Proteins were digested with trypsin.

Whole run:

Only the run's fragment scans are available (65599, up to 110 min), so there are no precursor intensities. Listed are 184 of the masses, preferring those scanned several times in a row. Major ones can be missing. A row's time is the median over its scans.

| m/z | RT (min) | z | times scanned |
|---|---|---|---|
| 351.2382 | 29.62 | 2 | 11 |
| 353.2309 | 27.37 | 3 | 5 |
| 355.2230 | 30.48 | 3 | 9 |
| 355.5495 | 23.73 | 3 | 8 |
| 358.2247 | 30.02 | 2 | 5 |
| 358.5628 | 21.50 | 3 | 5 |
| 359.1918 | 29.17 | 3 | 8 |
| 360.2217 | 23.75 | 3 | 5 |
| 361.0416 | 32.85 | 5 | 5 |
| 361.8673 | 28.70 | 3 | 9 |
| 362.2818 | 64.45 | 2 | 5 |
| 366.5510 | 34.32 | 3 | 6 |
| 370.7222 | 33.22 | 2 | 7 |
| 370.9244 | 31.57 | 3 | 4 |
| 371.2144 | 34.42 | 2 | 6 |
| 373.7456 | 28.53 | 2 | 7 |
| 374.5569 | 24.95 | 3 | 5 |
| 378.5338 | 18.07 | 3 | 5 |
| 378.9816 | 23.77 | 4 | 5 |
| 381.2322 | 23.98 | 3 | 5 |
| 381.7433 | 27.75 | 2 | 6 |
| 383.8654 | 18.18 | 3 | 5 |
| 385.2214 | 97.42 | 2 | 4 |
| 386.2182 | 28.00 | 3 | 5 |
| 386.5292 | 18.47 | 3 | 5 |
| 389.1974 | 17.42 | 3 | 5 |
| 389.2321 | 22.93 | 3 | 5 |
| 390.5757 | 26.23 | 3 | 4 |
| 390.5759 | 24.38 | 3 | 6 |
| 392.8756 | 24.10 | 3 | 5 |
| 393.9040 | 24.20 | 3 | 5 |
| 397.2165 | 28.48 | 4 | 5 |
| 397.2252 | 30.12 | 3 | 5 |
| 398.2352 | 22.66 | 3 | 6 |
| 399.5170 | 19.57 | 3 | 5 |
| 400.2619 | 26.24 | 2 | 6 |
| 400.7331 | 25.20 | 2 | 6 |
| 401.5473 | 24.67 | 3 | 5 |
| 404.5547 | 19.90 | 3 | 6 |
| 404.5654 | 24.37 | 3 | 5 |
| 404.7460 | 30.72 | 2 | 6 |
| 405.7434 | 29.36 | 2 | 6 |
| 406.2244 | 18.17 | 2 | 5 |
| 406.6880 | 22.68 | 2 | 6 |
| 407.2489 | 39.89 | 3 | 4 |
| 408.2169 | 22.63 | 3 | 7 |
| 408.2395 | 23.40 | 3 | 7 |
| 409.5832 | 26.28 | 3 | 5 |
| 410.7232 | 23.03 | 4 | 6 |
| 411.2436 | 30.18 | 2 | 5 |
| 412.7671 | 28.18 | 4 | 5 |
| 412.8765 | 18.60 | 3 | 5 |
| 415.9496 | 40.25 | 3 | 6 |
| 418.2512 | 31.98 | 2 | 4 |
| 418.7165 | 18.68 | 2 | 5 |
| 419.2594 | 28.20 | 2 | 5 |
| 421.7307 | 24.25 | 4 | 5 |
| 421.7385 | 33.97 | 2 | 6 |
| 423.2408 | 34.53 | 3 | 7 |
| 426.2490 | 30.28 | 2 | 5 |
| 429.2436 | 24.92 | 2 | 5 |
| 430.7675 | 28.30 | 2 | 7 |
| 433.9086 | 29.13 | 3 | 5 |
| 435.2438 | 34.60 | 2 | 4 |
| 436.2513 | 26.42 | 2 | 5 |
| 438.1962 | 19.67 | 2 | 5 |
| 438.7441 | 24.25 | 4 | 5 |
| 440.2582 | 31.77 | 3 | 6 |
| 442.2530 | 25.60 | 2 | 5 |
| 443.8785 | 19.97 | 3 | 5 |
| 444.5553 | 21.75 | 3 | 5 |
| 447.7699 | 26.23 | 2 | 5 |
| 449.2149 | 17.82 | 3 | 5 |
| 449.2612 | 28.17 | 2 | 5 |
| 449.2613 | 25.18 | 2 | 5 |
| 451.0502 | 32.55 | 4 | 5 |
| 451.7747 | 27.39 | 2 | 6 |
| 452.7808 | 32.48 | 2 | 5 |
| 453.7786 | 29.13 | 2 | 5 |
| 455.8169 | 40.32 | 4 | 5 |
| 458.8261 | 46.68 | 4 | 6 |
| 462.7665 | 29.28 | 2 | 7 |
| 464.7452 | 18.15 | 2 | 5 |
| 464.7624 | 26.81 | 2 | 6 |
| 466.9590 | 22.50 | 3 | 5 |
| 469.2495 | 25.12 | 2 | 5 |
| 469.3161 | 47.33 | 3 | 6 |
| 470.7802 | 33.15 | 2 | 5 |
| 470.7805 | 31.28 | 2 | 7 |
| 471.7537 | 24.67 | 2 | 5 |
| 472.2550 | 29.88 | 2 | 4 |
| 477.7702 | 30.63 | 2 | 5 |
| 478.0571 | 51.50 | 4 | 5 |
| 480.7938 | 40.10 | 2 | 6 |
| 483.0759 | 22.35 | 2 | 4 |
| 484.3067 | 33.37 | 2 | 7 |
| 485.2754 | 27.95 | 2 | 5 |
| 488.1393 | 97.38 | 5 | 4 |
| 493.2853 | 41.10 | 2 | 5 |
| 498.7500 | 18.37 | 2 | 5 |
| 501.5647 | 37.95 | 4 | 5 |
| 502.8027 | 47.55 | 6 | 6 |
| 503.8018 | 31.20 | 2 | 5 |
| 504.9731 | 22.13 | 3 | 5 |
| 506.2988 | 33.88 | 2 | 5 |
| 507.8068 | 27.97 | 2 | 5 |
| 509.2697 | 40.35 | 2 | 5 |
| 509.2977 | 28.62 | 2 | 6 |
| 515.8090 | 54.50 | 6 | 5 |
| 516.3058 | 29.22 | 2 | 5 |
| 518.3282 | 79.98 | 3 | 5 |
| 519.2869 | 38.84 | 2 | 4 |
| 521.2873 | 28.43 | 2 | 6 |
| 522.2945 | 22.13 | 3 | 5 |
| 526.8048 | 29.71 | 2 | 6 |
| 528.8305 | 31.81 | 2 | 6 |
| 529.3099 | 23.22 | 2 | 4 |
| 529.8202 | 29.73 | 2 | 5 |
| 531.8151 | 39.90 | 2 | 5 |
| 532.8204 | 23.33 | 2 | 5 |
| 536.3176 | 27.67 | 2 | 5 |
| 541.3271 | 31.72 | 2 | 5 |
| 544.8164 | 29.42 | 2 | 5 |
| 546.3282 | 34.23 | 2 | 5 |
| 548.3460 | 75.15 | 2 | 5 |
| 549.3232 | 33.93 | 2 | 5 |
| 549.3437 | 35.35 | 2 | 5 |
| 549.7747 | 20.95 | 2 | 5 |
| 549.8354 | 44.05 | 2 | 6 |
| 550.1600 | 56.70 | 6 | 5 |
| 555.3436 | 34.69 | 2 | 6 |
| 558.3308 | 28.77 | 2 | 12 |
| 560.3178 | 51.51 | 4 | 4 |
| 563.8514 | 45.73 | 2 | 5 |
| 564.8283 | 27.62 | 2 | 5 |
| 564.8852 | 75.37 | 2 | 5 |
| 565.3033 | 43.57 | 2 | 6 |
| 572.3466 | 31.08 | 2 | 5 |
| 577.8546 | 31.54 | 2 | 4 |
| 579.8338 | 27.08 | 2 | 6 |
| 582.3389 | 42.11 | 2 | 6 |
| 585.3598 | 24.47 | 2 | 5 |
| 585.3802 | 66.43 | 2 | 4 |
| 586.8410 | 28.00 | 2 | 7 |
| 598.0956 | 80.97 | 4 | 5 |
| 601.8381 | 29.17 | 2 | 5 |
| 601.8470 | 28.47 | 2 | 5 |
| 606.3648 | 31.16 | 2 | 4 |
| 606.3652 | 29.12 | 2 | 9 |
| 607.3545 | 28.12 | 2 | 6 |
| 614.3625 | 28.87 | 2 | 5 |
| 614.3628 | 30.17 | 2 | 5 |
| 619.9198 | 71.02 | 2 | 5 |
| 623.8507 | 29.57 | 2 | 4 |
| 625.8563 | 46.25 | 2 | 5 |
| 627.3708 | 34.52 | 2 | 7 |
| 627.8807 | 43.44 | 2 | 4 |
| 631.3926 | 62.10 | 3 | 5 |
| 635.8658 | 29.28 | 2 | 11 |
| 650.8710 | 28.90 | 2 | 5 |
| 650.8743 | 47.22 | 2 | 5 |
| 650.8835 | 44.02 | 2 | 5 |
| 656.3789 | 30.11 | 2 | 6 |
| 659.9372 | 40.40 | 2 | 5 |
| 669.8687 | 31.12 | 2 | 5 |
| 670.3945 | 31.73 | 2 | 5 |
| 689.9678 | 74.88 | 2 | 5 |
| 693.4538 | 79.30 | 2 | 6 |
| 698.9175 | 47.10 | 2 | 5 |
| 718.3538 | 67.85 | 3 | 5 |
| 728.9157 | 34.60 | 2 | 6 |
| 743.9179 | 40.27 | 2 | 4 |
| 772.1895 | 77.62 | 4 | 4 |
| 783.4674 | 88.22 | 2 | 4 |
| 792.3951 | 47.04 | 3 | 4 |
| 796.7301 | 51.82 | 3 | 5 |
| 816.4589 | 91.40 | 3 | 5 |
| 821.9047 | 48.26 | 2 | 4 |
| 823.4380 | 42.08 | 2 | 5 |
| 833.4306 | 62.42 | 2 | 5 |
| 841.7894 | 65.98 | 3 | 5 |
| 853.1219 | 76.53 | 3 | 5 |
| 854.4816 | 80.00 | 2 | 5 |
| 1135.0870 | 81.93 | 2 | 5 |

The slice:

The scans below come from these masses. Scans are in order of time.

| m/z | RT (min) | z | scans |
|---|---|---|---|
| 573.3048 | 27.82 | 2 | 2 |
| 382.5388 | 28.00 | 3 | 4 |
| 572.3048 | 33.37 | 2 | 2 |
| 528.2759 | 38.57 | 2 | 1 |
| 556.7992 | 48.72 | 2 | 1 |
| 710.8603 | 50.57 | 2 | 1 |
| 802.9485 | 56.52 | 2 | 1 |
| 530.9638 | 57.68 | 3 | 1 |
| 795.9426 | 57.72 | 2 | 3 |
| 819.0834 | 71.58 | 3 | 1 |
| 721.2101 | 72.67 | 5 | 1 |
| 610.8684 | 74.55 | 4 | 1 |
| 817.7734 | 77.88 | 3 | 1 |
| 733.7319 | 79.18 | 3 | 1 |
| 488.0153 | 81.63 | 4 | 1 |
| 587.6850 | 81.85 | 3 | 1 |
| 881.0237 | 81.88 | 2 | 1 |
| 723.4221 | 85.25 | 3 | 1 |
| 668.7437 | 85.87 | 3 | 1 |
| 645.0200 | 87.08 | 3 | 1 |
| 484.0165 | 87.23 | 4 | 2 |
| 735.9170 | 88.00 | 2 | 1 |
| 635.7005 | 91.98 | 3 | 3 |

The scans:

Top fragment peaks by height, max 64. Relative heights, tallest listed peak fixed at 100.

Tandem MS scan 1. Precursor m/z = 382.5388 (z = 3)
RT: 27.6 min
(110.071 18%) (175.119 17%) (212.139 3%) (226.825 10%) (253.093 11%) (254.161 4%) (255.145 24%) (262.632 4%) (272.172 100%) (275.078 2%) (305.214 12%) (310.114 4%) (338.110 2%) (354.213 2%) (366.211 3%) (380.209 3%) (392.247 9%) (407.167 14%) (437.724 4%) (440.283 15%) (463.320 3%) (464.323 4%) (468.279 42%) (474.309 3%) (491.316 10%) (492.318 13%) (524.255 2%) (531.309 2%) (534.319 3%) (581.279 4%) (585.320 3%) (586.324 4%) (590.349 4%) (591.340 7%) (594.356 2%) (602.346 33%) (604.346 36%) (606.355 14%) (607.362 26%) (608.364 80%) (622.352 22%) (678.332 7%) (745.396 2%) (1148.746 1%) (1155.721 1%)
Fragment assignments: 175.119 (y1+), 272.172 (y2+), 524.255 (y4+), 262.632 (y4++), 581.279 (y5+), 678.332 (y6+), 468.279 (b1+), 622.352 (b3+), 380.209 (b4++), 437.724 (b5++), 254.161 (y2-H2O+), 255.145 (y2-NH3+), 604.346 (b3-H2O+), 440.283 (a1+), 594.356 (a3+), 253.093 (HD internal), 310.114 (GHD internal), 407.167 (PGHD internal), 110.071 (imm. H), 305.214 (intact tag)
Assignment: (+304.21)-YPGHDPR (prob. 99%)

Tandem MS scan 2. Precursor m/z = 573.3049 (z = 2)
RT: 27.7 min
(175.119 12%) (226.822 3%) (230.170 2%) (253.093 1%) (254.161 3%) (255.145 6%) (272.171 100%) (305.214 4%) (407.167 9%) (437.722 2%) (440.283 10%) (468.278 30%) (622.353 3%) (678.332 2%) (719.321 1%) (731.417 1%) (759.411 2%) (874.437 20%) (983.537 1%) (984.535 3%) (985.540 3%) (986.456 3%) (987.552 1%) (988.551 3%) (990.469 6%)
Same neutral mass as scan 1, at another charge and at about the same time. Recurring here: scan 1's b1+, b3+, b5++, y1+, y2+ and y6+.
Fragment assignments: 175.119 (y1+), 272.171 (y2+), 678.332 (y6+), 468.278 (b1+), 622.353 (b3+), 759.411 (b4+), 874.437 (b5+), 437.722 (b5++), 254.161 (y2-H2O+), 255.145 (y2-NH3+), 440.283 (a1+), 731.417 (a4+), 253.093 (HD internal), 407.167 (PGHD internal), 305.214 (intact tag)
Assignment: (+304.21)-YPGHDPR (prob. 98%)

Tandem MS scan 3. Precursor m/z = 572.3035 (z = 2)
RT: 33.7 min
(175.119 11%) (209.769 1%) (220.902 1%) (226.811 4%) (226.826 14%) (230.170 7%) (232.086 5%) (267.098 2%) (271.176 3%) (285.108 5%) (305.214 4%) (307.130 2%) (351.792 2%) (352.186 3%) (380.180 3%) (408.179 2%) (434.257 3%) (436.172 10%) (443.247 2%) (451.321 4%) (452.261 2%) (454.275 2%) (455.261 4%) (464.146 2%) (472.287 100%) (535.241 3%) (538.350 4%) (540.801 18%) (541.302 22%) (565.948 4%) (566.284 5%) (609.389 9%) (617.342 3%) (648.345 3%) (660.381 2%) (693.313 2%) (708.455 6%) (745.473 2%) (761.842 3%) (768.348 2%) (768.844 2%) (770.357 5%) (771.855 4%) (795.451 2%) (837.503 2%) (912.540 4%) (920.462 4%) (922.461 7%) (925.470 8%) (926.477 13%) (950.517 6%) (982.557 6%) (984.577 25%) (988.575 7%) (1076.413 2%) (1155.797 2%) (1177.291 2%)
Fragment assignments: no assignments
Assignment: no reliable match

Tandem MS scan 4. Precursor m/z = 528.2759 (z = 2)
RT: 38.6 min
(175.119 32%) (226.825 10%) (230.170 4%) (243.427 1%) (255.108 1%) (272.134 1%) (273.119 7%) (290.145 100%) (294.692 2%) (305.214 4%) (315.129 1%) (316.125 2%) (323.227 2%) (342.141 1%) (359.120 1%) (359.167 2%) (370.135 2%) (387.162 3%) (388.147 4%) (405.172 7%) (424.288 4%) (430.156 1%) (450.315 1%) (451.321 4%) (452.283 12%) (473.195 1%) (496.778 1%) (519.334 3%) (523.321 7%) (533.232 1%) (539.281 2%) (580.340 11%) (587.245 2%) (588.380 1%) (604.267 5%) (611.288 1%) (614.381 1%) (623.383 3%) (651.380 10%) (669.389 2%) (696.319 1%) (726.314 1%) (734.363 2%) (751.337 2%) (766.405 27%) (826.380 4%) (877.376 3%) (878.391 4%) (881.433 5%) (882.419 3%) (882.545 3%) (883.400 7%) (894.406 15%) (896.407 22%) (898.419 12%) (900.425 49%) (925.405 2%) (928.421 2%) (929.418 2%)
Fragment assignments: 175.119 (y1+), 290.145 (y2+), 405.172 (y3+), 533.232 (y5+), 604.267 (y6+), 452.283 (b1+), 523.321 (b2+), 580.340 (b3+), 651.380 (b4+), 766.405 (b5+), 881.433 (b6+), 272.134 (y2-H2O+), 273.119 (y2-NH3+), 387.162 (y3-H2O+), 388.147 (y3-NH3+), 587.245 (y6-NH3+), 424.288 (a1+), 623.383 (a4+), 315.129 (AGAN(+0.98) internal), 359.120 (GAN(+0.98)D internal), 305.214 (intact tag)
Assignment: (+304.21)-FAGAN(+0.98)DR (prob. 99%)

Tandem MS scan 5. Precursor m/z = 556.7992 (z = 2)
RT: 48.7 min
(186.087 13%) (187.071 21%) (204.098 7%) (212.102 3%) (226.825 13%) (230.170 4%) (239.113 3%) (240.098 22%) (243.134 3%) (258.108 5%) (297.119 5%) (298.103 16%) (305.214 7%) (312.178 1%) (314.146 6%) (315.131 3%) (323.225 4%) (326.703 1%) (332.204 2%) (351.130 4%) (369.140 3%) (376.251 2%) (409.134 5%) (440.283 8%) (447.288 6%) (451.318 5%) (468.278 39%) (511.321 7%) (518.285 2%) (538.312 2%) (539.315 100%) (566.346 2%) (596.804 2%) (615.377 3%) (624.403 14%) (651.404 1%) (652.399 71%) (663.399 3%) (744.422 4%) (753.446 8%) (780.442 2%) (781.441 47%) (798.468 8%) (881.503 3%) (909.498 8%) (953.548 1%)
Fragment assignments: 204.098 (y2+), 468.278 (b1+), 539.315 (b2+), 652.399 (b3+), 781.441 (b4+), 909.498 (b5+), 186.087 (y2-H2O+), 187.071 (y2-NH3+), 314.146 (y3-H2O+), 315.131 (y3-NH3+), 440.283 (a1+), 511.321 (a2+), 624.403 (a3+), 753.446 (a4+), 881.503 (a5+), 240.098 (EQ-H2O internal), 243.134 (LE internal), 258.108 (EQ internal), 305.214 (intact tag)
Assignment: (+304.21)-YALEQQG (prob. 70%)

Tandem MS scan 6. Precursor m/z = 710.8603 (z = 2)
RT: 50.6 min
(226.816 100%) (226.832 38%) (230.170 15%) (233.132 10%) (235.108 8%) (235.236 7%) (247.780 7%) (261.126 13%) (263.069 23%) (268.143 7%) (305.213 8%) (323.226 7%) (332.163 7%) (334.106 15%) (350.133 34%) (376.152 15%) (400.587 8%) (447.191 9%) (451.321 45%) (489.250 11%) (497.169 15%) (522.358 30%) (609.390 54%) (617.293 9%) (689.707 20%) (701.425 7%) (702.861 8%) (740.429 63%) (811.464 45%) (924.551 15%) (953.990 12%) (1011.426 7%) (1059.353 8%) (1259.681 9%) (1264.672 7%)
Fragment assignments: 451.321 (y1+), 522.358 (y2+), 609.390 (y3+), 740.429 (y4+), 811.464 (y5+), 924.551 (y6+), 235.108 (b2+), 350.133 (b3+), 497.169 (b4+), 617.293 (b6-CH4SO+), 233.132 (M(+15.99)L-CO internal), 261.126 (M(+15.99)L internal), 263.069 (DM(+15.99) internal), 332.163 (M(+15.99)LA internal), 334.106 (ADM(+15.99) internal), 376.152 (DM(+15.99)L internal), 447.191 (ADM(+15.99)L internal), 305.213 (intact tag)
Assignment: YADM(+15.99)LAMSAK(+304.21) (prob. 99%)

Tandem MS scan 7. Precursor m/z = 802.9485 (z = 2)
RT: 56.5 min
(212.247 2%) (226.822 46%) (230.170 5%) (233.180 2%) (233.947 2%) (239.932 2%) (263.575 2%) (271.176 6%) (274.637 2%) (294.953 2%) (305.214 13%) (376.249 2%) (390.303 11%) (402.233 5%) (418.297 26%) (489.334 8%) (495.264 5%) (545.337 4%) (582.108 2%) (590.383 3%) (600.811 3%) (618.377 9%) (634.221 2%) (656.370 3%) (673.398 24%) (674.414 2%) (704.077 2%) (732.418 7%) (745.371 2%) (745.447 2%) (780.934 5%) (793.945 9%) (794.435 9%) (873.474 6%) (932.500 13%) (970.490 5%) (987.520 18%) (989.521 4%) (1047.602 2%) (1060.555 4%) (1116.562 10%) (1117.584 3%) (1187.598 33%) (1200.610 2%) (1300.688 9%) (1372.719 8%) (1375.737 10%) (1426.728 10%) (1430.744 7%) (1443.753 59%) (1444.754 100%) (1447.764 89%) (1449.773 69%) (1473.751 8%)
Fragment assignments: 545.337 (y5+), 673.398 (y7+), 873.474 (y9+), 987.520 (y10+), 1116.562 (y11+), 1187.598 (y12+), 418.297 (b1+), 489.334 (b2+), 618.377 (b3+), 732.418 (b4+), 932.500 (b6+), 989.521 (b7+), 1060.555 (b8+), 1117.584 (b9+), 271.176 (y2-NH3+), 656.370 (y7-NH3+), 970.490 (y10-NH3+), 1200.610 (b10-H2O+), 390.303 (a1+), 590.383 (a3+), 793.945 (precursor-H2O++), 794.435 (precursor-NH3++), 305.214 (intact tag)
Assignment: (+304.21)-LAENAEGAGTVLR (prob. 99%)

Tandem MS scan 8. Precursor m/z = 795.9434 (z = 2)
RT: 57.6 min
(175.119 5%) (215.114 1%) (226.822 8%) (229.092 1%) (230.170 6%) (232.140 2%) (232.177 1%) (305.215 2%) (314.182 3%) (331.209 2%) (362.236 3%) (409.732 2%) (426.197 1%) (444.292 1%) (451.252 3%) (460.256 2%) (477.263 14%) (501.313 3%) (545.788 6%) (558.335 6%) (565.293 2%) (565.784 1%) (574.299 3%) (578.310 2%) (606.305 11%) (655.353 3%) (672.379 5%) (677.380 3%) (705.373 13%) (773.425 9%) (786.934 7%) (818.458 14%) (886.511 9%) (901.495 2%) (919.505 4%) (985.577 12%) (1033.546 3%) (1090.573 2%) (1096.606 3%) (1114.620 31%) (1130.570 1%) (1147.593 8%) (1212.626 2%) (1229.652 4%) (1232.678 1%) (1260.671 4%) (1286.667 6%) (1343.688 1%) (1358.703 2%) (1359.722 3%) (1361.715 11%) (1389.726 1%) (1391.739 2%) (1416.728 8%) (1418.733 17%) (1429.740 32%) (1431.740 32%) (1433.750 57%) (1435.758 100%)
Fragment assignments: 175.119 (y1+), 232.140 (y2+), 331.209 (y3+), 444.292 (y4+), 501.313 (y5+), 558.335 (y6+), 672.379 (y7+), 773.425 (y8+), 886.511 (y9+), 985.577 (y10+), 1114.620 (y11+), 1229.652 (y12+), 362.236 (b1+), 477.263 (b2+), 606.305 (b3+), 705.373 (b4+), 818.458 (b5+), 919.505 (b6+), 1033.546 (b7+), 1090.573 (b8+), 1147.593 (b9+), 1260.671 (b10+), 215.114 (y2-NH3+), 314.182 (y3-NH3+), 655.353 (y7-NH3+), 1096.606 (y11-H2O+), 1212.626 (y12-NH3+), 901.495 (b6-H2O+), 1130.570 (b9-NH3+), 578.310 (a3+), 677.380 (a4+), 1232.678 (a10+), 786.934 (precursor-H2O++), 229.092 (NGG internal), 305.215 (intact tag)
Assignment: (+304.21)-GDEVLTNGGLVGR (prob. 99%)

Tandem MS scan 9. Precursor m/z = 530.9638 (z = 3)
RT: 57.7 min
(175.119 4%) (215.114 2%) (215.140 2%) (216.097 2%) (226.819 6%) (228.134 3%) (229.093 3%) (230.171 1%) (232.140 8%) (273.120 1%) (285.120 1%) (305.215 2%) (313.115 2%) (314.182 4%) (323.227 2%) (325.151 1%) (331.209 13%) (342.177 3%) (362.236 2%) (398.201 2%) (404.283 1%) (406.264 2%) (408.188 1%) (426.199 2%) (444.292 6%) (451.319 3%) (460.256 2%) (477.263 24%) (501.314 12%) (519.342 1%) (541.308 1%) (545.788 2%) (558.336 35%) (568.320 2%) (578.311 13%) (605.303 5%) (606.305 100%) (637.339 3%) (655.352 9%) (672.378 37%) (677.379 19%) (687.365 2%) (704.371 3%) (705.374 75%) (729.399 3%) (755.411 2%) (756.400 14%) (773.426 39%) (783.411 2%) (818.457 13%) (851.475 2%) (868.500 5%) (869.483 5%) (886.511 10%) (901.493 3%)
The same neutral mass as scan 8, at another charge and at about the same time. The peaks in common include scan 8's y2+, y3+, y4+, y5+, y6+, y7+, y8+ and y9+.
Fragment assignments: 175.119 (y1+), 232.140 (y2+), 331.209 (y3+), 444.292 (y4+), 501.314 (y5+), 558.336 (y6+), 672.378 (y7+), 773.426 (y8+), 886.511 (y9+), 362.236 (b1+), 477.263 (b2+), 606.305 (b3+), 705.374 (b4+), 818.457 (b5+), 215.114 (y2-NH3+), 314.182 (y3-NH3+), 541.308 (y6-NH3+), 655.352 (y7-NH3+), 755.411 (y8-H2O+), 756.400 (y8-NH3+), 868.500 (y9-H2O+), 869.483 (y9-NH3+), 687.365 (b4-H2O+), 901.493 (b6-H2O+), 578.311 (a3+), 677.379 (a4+), 215.140 (LT internal), 216.097 (TN internal), 228.134 (GGL internal), 229.093 (NGG internal), 273.120 (TNG internal), 342.177 (NGGL internal), 305.215 (intact tag)
Assignment: (+304.21)-GDEVLTNGGLVGR (prob. 99%)

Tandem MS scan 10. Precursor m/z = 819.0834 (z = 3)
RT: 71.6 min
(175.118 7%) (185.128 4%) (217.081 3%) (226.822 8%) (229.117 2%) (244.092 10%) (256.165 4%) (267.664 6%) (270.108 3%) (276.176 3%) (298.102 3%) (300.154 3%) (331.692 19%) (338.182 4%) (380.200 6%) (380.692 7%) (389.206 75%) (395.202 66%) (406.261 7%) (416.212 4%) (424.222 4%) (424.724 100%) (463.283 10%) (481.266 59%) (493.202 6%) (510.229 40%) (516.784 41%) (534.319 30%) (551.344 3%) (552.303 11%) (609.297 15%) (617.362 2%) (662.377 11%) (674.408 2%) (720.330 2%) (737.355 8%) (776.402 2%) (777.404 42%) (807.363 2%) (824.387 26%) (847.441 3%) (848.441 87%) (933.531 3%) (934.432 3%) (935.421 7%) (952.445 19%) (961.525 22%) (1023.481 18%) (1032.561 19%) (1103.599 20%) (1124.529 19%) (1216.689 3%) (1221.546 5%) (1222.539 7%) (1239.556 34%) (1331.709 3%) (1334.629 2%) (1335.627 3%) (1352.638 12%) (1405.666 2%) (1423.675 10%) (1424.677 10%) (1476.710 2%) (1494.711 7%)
Fragment assignments: 175.118 (y1+), 338.182 (y2+), 395.202 (y3+), 510.229 (y4+), 609.297 (y5+), 737.355 (y6+), 824.387 (y7+), 952.445 (y8+), 1023.481 (y9+), 1124.529 (y10+), 1239.556 (y11+), 1352.638 (y12+), 1423.675 (y13+), 1494.711 (y14+), 406.261 (b1+), 463.283 (b2+), 534.319 (b3+), 662.377 (b4+), 777.404 (b5+), 848.441 (b6+), 961.525 (b7+), 1032.561 (b8+), 1103.599 (b9+), 1216.689 (b10+), 1331.709 (b11+), 493.202 (y4-NH3+), 720.330 (y6-NH3+), 807.363 (y7-NH3+), 934.432 (y8-H2O+), 935.421 (y8-NH3+), 1221.546 (y11-H2O+), 1222.539 (y11-NH3+), 1334.629 (y12-H2O+), 1405.666 (y13-H2O+), 1476.710 (y14-H2O+), 933.531 (a7+), 185.128 (AL internal), 217.081 (DT internal), 229.117 (ID internal), 244.092 (QD internal), 256.165 (ALA internal), 300.154 (DAL internal), 1335.627 (y12-H2O+ isotope), 1424.677 (y13+ isotope)
Assignment: (+304.21)-TGAQDALAAIDTAQSQVN(+0.98)GYR (prob. 99%)

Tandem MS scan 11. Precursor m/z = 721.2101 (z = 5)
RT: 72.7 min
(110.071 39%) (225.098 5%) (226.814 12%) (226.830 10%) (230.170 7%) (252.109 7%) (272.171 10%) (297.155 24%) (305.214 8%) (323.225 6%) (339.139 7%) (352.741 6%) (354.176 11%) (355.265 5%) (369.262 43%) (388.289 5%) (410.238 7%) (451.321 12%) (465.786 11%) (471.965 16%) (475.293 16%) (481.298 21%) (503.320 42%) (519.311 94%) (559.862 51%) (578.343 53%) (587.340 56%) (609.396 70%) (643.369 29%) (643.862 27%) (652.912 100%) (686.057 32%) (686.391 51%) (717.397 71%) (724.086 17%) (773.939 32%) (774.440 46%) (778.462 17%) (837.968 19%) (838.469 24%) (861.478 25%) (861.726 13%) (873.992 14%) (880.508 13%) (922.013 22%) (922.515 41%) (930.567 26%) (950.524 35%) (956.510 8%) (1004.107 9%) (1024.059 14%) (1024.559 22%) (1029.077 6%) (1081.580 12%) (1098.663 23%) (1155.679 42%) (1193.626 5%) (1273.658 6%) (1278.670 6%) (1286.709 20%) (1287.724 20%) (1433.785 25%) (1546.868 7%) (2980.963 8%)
Fragment assignments: 272.171 (y2+), 352.741 (y3++), 930.567 (y5+), 465.786 (y5++), 1098.663 (y7+), 1155.679 (y8+), 578.343 (y8++), 1286.709 (y9+), 643.862 (y9++), 1433.785 (y10+), 717.397 (y10++), 1546.868 (y11+), 773.939 (y11++), 837.968 (y12++), 922.013 (y14++), 950.524 (y15++), 1024.059 (y16++), 369.262 (b1++), 503.320 (b4++), 559.862 (b5++), 609.396 (b6++), 652.912 (b7++), 481.298 (b8+++), 778.462 (b9++), 519.311 (b9+++), 880.508 (b11++), 587.340 (b11+++), 643.369 (b13+++), 686.057 (b14+++), 225.098 (SH internal), 252.109 (HN internal), 297.155 (PAQ internal), 339.139 (SHN internal), 354.176 (GPAQ internal), 410.238 (PAQI internal), 110.071 (imm. H), 305.214 (intact tag), 686.391 (b14+++ isotope), 774.440 (y11++ isotope), 838.469 (y12++ isotope), 922.515 (y14++ isotope), 1024.559 (y16++ isotope), 1287.724 (y9+ isotope)
Assignment: (+304.21)-K(+304.21)PGNLVSHNFGPAQIFMGPAPEK(+304.21)PR (prob. 99%)

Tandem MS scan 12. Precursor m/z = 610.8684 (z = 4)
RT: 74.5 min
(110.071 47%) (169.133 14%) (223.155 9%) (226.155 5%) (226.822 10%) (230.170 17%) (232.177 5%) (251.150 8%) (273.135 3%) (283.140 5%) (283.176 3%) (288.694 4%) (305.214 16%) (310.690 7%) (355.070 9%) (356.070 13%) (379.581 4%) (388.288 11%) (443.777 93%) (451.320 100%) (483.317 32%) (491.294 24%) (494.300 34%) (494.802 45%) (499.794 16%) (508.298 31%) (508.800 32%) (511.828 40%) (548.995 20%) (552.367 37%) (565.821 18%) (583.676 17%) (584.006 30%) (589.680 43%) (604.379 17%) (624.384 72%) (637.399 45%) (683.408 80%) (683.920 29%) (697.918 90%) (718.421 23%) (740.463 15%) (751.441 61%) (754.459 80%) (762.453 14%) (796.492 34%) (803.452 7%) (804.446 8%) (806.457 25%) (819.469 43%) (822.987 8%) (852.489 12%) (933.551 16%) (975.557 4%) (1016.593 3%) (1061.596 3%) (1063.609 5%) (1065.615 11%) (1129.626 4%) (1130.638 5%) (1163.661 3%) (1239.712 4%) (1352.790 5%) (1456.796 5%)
Fragment assignments: 451.320 (y1+), 552.367 (y2+), 683.408 (y3+), 796.492 (y4+), 933.551 (y5+), 483.317 (b3++), 511.828 (b4++), 624.384 (b6++), 697.918 (b7++), 754.459 (b8++), 822.987 (b9++), 548.995 (b9+++), 223.155 (LH-CO internal), 251.150 (LH internal), 283.140 (GPQ internal), 110.071 (imm. H), 305.214 (intact tag)
Assignment: (+304.21)-DLK(+304.21)GPQFLHIMTK(+304.21) (prob. 99%)

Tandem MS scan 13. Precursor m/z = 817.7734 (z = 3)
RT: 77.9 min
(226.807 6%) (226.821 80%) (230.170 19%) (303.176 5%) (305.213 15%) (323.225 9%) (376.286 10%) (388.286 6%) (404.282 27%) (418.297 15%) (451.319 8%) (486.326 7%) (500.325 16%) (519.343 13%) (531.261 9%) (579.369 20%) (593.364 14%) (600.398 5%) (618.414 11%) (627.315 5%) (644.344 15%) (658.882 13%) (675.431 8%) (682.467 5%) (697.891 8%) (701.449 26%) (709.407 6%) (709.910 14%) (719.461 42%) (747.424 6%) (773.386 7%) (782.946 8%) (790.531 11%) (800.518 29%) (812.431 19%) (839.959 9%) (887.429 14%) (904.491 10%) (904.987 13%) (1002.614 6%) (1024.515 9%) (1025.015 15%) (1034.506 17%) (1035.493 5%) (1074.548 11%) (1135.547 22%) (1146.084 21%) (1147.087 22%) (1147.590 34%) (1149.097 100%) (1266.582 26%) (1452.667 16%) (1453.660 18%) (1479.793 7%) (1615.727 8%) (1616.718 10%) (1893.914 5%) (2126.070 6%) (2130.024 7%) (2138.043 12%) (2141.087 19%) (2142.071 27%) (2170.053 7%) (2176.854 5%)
Fragment assignments: 303.176 (y2+), 531.261 (y4+), 644.344 (y5+), 773.386 (y6+), 887.429 (y7+), 1034.506 (y8+), 1135.547 (y9+), 1266.582 (y10+), 1452.667 (y11+), 1615.727 (y12+), 1024.515 (y13++), 404.282 (b1+), 500.325 (b3++), 593.364 (b4++), 658.882 (b5++), 709.407 (b6++), 782.946 (b7++), 839.959 (b8++), 904.491 (b9++), 627.315 (y5-NH3+), 376.286 (a1+), 305.213 (intact tag), 904.987 (b9++ isotope), 1025.015 (y13++ isotope), 1453.660 (y11+ isotope), 1616.718 (y12+ isotope)
Assignment: (+304.21)-VK(+304.21)YWMTFNEINNQR (prob. 99%)

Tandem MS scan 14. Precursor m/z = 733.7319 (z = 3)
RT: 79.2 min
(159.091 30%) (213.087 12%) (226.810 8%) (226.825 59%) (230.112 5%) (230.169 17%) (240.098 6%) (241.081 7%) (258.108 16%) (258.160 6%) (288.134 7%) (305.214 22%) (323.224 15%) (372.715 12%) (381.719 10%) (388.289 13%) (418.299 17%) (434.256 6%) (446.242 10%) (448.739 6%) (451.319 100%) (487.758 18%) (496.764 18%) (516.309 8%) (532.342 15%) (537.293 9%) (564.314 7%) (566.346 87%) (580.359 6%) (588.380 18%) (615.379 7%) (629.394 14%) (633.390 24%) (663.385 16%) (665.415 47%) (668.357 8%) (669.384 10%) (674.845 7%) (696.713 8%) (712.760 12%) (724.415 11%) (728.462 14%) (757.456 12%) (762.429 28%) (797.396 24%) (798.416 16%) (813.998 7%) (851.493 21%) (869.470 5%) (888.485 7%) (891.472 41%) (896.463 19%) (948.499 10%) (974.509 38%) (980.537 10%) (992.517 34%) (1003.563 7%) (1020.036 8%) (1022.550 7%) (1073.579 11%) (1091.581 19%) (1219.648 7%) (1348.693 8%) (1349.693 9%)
Fragment assignments: 451.319 (y1+), 566.346 (y2+), 665.415 (y3+), 851.493 (y4+), 980.537 (y5+), 418.299 (b1+), 532.342 (b2+), 633.390 (b3+), 762.429 (b4+), 891.472 (b5+), 992.517 (b6+), 1091.581 (b7+), 1219.648 (b8+), 1348.693 (b9+), 615.379 (b3-H2O+), 974.509 (b6-H2O+), 1073.579 (b7-H2O+), 230.112 (QE-CO internal), 240.098 (QE-H2O internal), 258.108 (QE internal), 159.091 (imm. W), 305.214 (intact tag), 1349.693 (b9+ isotope)
Assignment: (+304.21)-LNTEETVQEWVDK(+304.21) (prob. 99%)

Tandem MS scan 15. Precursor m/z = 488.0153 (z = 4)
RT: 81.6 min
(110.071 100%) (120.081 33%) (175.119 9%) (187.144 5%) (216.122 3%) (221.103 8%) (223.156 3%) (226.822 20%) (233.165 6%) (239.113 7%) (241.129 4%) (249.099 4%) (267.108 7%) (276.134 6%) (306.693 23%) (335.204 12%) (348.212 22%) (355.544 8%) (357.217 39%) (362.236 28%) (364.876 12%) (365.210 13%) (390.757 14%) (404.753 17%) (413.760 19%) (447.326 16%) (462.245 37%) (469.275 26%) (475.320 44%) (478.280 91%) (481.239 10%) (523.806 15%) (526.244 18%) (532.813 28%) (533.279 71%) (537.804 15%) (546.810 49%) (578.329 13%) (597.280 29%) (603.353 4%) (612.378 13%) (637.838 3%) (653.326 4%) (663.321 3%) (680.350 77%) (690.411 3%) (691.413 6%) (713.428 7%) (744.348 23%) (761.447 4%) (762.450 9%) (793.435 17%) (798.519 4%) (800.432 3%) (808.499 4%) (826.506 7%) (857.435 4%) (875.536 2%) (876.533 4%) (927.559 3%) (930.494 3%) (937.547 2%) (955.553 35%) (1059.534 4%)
Fragment assignments: 175.119 (y1+), 526.244 (y4+), 597.280 (y5+), 744.348 (y6+), 857.435 (y7+), 362.236 (b1+), 475.320 (b2+), 612.378 (b3+), 306.693 (b3++), 713.428 (b4+), 357.217 (b4++), 826.506 (b5+), 413.760 (b5++), 955.553 (b6+), 478.280 (b6++), 546.810 (b7++), 364.876 (b7+++), 603.353 (b8++), 462.245 (y4-CH4SO+), 533.279 (y5-CH4SO+), 680.350 (y6-CH4SO+), 793.435 (y7-CH4SO+), 930.494 (y8-CH4SO+), 1059.534 (y9-CH4SO+), 348.212 (b4-H2O++), 808.499 (b5-H2O+), 404.753 (b5-H2O++), 937.547 (b6-H2O+), 469.275 (b6-H2O++), 537.804 (b7-H2O++), 447.326 (a2+), 798.519 (a5+), 927.559 (a6+), 221.103 (HT-H2O internal), 239.113 (HT internal), 249.099 (EH-H2O internal), 267.108 (EH internal), 276.134 (FAG internal), 481.239 (HTLE internal), 110.071 (imm. H), 120.081 (imm. F), 365.210 (b7+++ isotope)
Assignment: (+304.21)-GIHTLEHLFAGFM(+15.99)R (prob. 99%)

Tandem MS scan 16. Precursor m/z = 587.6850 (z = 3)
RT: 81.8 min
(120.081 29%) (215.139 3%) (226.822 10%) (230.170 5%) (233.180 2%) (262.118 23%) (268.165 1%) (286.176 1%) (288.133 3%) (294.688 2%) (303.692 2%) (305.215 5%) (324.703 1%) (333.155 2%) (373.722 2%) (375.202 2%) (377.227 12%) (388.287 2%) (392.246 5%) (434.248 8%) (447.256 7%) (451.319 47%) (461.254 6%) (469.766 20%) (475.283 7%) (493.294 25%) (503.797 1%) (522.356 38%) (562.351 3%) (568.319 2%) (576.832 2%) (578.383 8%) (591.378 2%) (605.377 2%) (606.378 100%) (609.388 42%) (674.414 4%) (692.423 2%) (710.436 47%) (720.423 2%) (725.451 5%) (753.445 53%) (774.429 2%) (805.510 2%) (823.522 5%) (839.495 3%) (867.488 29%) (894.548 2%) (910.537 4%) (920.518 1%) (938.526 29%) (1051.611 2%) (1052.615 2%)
Fragment assignments: 451.319 (y1+), 522.356 (y2+), 609.388 (y3+), 710.436 (y4+), 823.522 (y5+), 392.246 (b1+), 493.294 (b2+), 606.378 (b3+), 753.445 (b4+), 867.488 (b5+), 938.526 (b6+), 1051.611 (b7+), 591.378 (y3-H2O+), 692.423 (y4-H2O+), 805.510 (y5-H2O+), 475.283 (b2-H2O+), 920.518 (b6-H2O+), 578.383 (a3+), 725.451 (a4+), 839.495 (a5+), 910.537 (a6+), 215.139 (TL internal), 262.118 (FN internal), 268.165 (ALT-H2O internal), 286.176 (ALT internal), 333.155 (FNA internal), 375.202 (LFN internal), 120.081 (imm. F), 305.215 (intact tag), 1052.615 (b7+ isotope)
Assignment: (+304.21)-STLFNALTSAK(+304.21) (prob. 99%)

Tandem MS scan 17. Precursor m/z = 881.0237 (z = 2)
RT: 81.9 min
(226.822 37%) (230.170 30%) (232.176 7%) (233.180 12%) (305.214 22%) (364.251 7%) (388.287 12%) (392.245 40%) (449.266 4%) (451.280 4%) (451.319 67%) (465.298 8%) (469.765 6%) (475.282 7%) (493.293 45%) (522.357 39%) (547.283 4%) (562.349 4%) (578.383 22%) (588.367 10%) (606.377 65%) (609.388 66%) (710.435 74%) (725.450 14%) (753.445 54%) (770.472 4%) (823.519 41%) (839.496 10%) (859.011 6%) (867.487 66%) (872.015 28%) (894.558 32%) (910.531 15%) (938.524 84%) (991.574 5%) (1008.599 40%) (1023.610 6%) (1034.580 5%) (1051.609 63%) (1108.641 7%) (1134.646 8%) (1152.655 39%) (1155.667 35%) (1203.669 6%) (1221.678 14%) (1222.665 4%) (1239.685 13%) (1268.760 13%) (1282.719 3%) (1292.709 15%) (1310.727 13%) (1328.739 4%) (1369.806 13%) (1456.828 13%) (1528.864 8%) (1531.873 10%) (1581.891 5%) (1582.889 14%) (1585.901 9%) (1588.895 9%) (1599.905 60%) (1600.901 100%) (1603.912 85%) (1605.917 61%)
The same neutral mass as scan 16, at another charge and at about the same time. The peaks in common include that scan's b5+, b6+, b7+, y1+, y2+, y3+, y4+ and y5+.
Fragment assignments: 451.319 (y1+), 522.357 (y2+), 609.388 (y3+), 710.435 (y4+), 823.519 (y5+), 894.558 (y6+), 1008.599 (y7+), 1155.667 (y8+), 1268.760 (y9+), 1369.806 (y10+), 392.245 (b1+), 493.293 (b2+), 606.377 (b3+), 753.445 (b4+), 867.487 (b5+), 938.524 (b6+), 1051.609 (b7+), 1152.655 (b8+), 1239.685 (b9+), 1310.727 (b10+), 991.574 (y7-NH3+), 475.282 (b2-H2O+), 588.367 (b3-H2O+), 1034.580 (b7-NH3+), 1134.646 (b8-H2O+), 1221.678 (b9-H2O+), 1222.665 (b9-NH3+), 1292.709 (b10-H2O+), 364.251 (a1+), 465.298 (a2+), 578.383 (a3+), 725.450 (a4+), 839.496 (a5+), 910.531 (a6+), 1023.610 (a7+), 872.015 (precursor-H2O++), 305.214 (intact tag)
Assignment: (+304.21)-STLFNALTSAK(+304.21) (prob. 99%)

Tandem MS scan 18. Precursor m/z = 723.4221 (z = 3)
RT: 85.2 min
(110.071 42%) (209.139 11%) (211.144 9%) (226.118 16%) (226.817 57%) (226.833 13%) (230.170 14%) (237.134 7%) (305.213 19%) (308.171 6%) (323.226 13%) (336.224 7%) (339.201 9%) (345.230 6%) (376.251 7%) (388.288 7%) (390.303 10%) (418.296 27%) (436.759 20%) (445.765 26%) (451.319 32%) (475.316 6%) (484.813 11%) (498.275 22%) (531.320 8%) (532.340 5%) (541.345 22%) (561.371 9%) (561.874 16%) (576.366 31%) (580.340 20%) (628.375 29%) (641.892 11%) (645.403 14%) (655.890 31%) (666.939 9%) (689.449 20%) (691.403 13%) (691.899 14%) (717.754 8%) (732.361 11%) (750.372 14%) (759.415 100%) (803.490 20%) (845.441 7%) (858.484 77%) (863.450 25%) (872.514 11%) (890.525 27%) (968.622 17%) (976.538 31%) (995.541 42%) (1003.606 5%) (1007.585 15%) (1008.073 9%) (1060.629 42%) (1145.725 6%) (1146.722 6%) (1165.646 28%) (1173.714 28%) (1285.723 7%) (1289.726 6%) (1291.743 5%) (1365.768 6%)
Fragment assignments: 541.345 (y5+), 628.375 (y6+), 759.415 (y7+), 858.484 (y8+), 995.541 (y9+), 498.275 (y9++), 1165.646 (y11+), 1365.768 (y13+), 418.296 (b1+), 475.316 (b2+), 576.366 (b3+), 689.449 (b4+), 803.490 (b5+), 890.525 (b6+), 1003.606 (b7+), 1060.629 (b8+), 1173.714 (b9+), 655.890 (b10++), 872.514 (b6-H2O+), 390.303 (a1+), 209.139 (HV-CO internal), 211.144 (PI internal), 237.134 (HV internal), 308.171 (GLH internal), 110.071 (imm. H), 305.213 (intact tag)
Assignment: (+304.21)-IGTLNSLGLHVMSPIVGR (prob. 99%)

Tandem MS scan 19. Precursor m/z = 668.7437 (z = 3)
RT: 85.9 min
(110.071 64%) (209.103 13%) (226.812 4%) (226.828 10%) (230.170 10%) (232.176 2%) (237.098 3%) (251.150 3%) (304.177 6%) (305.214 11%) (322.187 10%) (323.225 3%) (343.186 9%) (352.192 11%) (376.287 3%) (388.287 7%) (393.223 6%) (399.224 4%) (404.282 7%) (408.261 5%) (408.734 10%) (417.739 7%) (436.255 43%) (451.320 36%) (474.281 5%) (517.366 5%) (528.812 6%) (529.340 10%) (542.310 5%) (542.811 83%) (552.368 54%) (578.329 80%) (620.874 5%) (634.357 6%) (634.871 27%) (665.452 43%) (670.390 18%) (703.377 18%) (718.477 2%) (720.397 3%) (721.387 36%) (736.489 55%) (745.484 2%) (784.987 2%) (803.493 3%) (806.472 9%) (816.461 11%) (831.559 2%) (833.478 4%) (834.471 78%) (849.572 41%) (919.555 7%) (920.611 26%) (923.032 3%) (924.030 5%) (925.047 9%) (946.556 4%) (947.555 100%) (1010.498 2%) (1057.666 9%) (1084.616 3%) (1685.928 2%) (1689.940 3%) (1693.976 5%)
Fragment assignments: 451.320 (y1+), 552.368 (y2+), 665.452 (y3+), 736.489 (y4+), 849.572 (y5+), 920.611 (y6+), 1057.666 (y7+), 529.340 (y7++), 784.987 (y12++), 436.255 (b1+), 634.357 (b3+), 721.387 (b4+), 834.471 (b5+), 947.555 (b6+), 1084.616 (b7+), 542.811 (b7++), 578.329 (b8++), 634.871 (b9++), 670.390 (b10++), 718.477 (y4-H2O+), 831.559 (y5-H2O+), 703.377 (b4-H2O+), 816.461 (b5-H2O+), 408.261 (a1+), 806.472 (a5+), 919.555 (a6+), 209.103 (HA internal), 251.150 (IH internal), 322.187 (IHA internal), 393.223 (HALA internal), 399.224 (PTSL internal), 110.071 (imm. H), 305.214 (intact tag)
Assignment: (+304.21)-MPTSLIHALALTK(+304.21) (prob. 99%)

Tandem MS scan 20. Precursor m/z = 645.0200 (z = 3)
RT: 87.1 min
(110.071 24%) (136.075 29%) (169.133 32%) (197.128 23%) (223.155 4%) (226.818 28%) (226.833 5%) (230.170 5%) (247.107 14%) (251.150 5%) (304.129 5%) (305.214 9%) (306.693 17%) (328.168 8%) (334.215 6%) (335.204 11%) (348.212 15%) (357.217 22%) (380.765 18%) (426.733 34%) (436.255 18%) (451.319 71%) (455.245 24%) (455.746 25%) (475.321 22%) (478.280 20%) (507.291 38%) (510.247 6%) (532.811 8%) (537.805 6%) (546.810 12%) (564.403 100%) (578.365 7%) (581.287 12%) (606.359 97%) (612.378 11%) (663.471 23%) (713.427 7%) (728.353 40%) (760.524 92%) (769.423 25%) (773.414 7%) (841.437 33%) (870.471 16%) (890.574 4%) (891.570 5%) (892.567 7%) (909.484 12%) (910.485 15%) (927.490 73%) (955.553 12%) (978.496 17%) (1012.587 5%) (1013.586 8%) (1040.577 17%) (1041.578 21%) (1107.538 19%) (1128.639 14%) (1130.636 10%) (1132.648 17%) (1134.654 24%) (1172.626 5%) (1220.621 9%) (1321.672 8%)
Compared with scan 15, the neutral mass is about 15.99 Da lighter. Recurring here: scan 15's b2+, b3+, b3++, b4+, b4++, b6+, b6++ and b7++. Moved by the same mass: that scan's y4+ to 510.247, y5+ to 581.287, y6+ to 728.353, y7+ to 841.437.
Fragment assignments: 510.247 (y4+), 581.287 (y5+), 728.353 (y6+), 841.437 (y7+), 978.496 (y8+), 1107.538 (y9+), 1220.621 (y10+), 1321.672 (y11+), 475.321 (b2+), 612.378 (b3+), 306.693 (b3++), 713.427 (b4+), 357.217 (b4++), 955.553 (b6+), 478.280 (b6++), 546.810 (b7++), 348.212 (b4-H2O++), 537.805 (b7-H2O++), 110.071 (imm. H), 305.214 (intact tag)
Assignment: (+304.21)-GIHTLEHLFAGFMR (prob. 99%)
Probably mixed in: (+304.21)-MAVYTGIMPVLK(+304.21), 3+, precursor 644.38. Ions: 451.319 (y1+), 507.291 (b2+), 564.403 (y2+), 606.359 (b3+), 663.471 (y3+), 760.524 (y4+), 769.423 (b4+), 870.471 (b5+), 891.570 (y5+), 927.490 (b6+), 1040.577 (b7+)

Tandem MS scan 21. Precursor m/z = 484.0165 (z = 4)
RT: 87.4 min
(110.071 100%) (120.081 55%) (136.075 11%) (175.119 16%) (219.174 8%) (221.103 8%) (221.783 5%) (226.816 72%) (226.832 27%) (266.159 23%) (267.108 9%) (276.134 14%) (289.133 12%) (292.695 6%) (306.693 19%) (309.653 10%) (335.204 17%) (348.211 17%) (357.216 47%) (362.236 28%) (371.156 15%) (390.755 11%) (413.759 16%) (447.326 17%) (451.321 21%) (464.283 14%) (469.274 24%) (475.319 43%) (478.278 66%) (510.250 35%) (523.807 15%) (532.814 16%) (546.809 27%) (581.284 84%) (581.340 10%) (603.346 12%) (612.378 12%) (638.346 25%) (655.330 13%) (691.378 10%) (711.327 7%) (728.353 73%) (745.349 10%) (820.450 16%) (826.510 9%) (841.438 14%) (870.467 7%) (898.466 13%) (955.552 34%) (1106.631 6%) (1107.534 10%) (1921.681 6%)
The same neutral mass as scan 20, in a different charge state and at about the same time. The peaks in common include scan 20's b6+, b6++, b7++, y4+, y5+, y6+, y7+ and y9+.
Fragment assignments: 175.119 (y1+), 510.250 (y4+), 581.284 (y5+), 728.353 (y6+), 841.438 (y7+), 1107.534 (y9+), 362.236 (b1+), 475.319 (b2+), 612.378 (b3+), 306.693 (b3++), 357.216 (b4++), 826.510 (b5+), 413.759 (b5++), 955.552 (b6+), 478.278 (b6++), 546.809 (b7++), 603.346 (b8++), 289.133 (y2-NH3+), 711.327 (y6-NH3+), 348.211 (b4-H2O++), 469.274 (b6-H2O++), 447.326 (a2+), 267.108 (EH internal), 276.134 (FAG internal), 110.071 (imm. H), 120.081 (imm. F)
Assignment: (+304.21)-GIHTLEHLFAGFMR (prob. 99%)

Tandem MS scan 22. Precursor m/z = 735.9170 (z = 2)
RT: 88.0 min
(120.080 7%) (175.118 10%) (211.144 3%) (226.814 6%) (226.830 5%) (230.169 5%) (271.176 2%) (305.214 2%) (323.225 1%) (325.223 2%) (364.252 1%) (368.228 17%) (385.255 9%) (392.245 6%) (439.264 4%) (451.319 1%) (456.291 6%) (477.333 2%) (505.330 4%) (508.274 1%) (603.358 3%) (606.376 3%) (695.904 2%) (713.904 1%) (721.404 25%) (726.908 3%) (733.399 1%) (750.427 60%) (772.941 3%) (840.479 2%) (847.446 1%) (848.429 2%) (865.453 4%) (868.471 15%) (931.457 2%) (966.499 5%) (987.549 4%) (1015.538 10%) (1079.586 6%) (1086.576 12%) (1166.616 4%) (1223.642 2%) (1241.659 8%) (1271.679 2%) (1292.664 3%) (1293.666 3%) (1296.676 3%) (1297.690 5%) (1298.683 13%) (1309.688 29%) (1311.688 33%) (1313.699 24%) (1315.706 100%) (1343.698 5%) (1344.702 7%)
Fragment assignments: 175.118 (y1+), 385.255 (y3+), 456.291 (y4+), 603.358 (y5+), 750.427 (y6+), 865.453 (y7+), 966.499 (y8+), 1079.586 (y9+), 392.245 (b1+), 505.330 (b2+), 606.376 (b3+), 721.404 (b4+), 868.471 (b5+), 1015.538 (b6+), 1086.576 (b7+), 271.176 (y2-NH3+), 368.228 (y3-NH3+), 439.264 (y4-NH3+), 733.399 (y6-NH3+), 847.446 (y7-H2O+), 848.429 (y7-NH3+), 364.252 (a1+), 477.333 (a2+), 840.479 (a5+), 987.549 (a6+), 726.908 (precursor-H2O++), 211.144 (PL internal), 120.080 (imm. F), 305.214 (intact tag)
Assignment: (+304.21)-SLTDFFAPLR (prob. 99%)

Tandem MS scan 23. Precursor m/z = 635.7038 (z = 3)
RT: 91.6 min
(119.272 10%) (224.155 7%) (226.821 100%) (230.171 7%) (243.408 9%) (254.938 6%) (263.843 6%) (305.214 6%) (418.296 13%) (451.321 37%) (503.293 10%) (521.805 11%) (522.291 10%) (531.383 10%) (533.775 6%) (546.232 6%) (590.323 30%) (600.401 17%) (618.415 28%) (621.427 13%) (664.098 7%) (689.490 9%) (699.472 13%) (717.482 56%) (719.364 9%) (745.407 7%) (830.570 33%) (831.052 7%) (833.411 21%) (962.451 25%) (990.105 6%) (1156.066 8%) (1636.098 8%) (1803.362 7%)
Fragment assignments: 503.293 (y5+), 590.323 (y6+), 719.364 (y7+), 833.411 (y8+), 962.451 (y9+), 418.296 (b1+), 531.383 (b2+), 618.415 (b3+), 717.482 (b4+), 830.570 (b5+), 600.401 (b3-H2O+), 699.472 (b4-H2O+), 689.490 (a4+), 305.214 (intact tag)
Assignment: (+304.21)-ILSVLLENESGALSR (prob. 99%)

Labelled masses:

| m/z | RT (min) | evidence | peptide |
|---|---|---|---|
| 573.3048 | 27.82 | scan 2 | (+304.21)-YPGHDPR |
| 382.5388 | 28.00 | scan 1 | (+304.21)-YPGHDPR |
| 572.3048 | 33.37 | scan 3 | unknown |
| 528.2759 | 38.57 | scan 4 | (+304.21)-FAGAN(+0.98)DR |
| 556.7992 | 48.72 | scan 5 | (+304.21)-YALEQQG (uncertain) |
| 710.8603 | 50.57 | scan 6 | YADM(+15.99)LAMSAK(+304.21) |
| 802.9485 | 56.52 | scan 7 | (+304.21)-LAENAEGAGTVLR |
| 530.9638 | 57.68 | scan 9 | (+304.21)-GDEVLTNGGLVGR |
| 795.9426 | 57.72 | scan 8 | (+304.21)-GDEVLTNGGLVGR |
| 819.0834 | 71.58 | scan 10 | (+304.21)-TGAQDALAAIDTAQSQVN(+0.98)GYR |
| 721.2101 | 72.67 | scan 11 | (+304.21)-K(+304.21)PGNLVSHNFGPAQIFMGPAPEK(+304.21)PR |
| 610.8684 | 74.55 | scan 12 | (+304.21)-DLK(+304.21)GPQFLHIMTK(+304.21) |
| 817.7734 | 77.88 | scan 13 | (+304.21)-VK(+304.21)YWMTFNEINNQR |
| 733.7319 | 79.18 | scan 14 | (+304.21)-LNTEETVQEWVDK(+304.21) |
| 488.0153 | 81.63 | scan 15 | (+304.21)-GIHTLEHLFAGFM(+15.99)R |
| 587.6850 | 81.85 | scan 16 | (+304.21)-STLFNALTSAK(+304.21) |
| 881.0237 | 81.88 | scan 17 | (+304.21)-STLFNALTSAK(+304.21) |
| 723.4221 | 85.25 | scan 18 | (+304.21)-IGTLNSLGLHVMSPIVGR |
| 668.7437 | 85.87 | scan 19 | (+304.21)-MPTSLIHALALTK(+304.21) |
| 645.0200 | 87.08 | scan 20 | (+304.21)-GIHTLEHLFAGFMR |
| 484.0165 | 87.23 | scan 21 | (+304.21)-GIHTLEHLFAGFMR |
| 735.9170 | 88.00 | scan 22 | (+304.21)-SLTDFFAPLR |
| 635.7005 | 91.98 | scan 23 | (+304.21)-ILSVLLENESGALSR |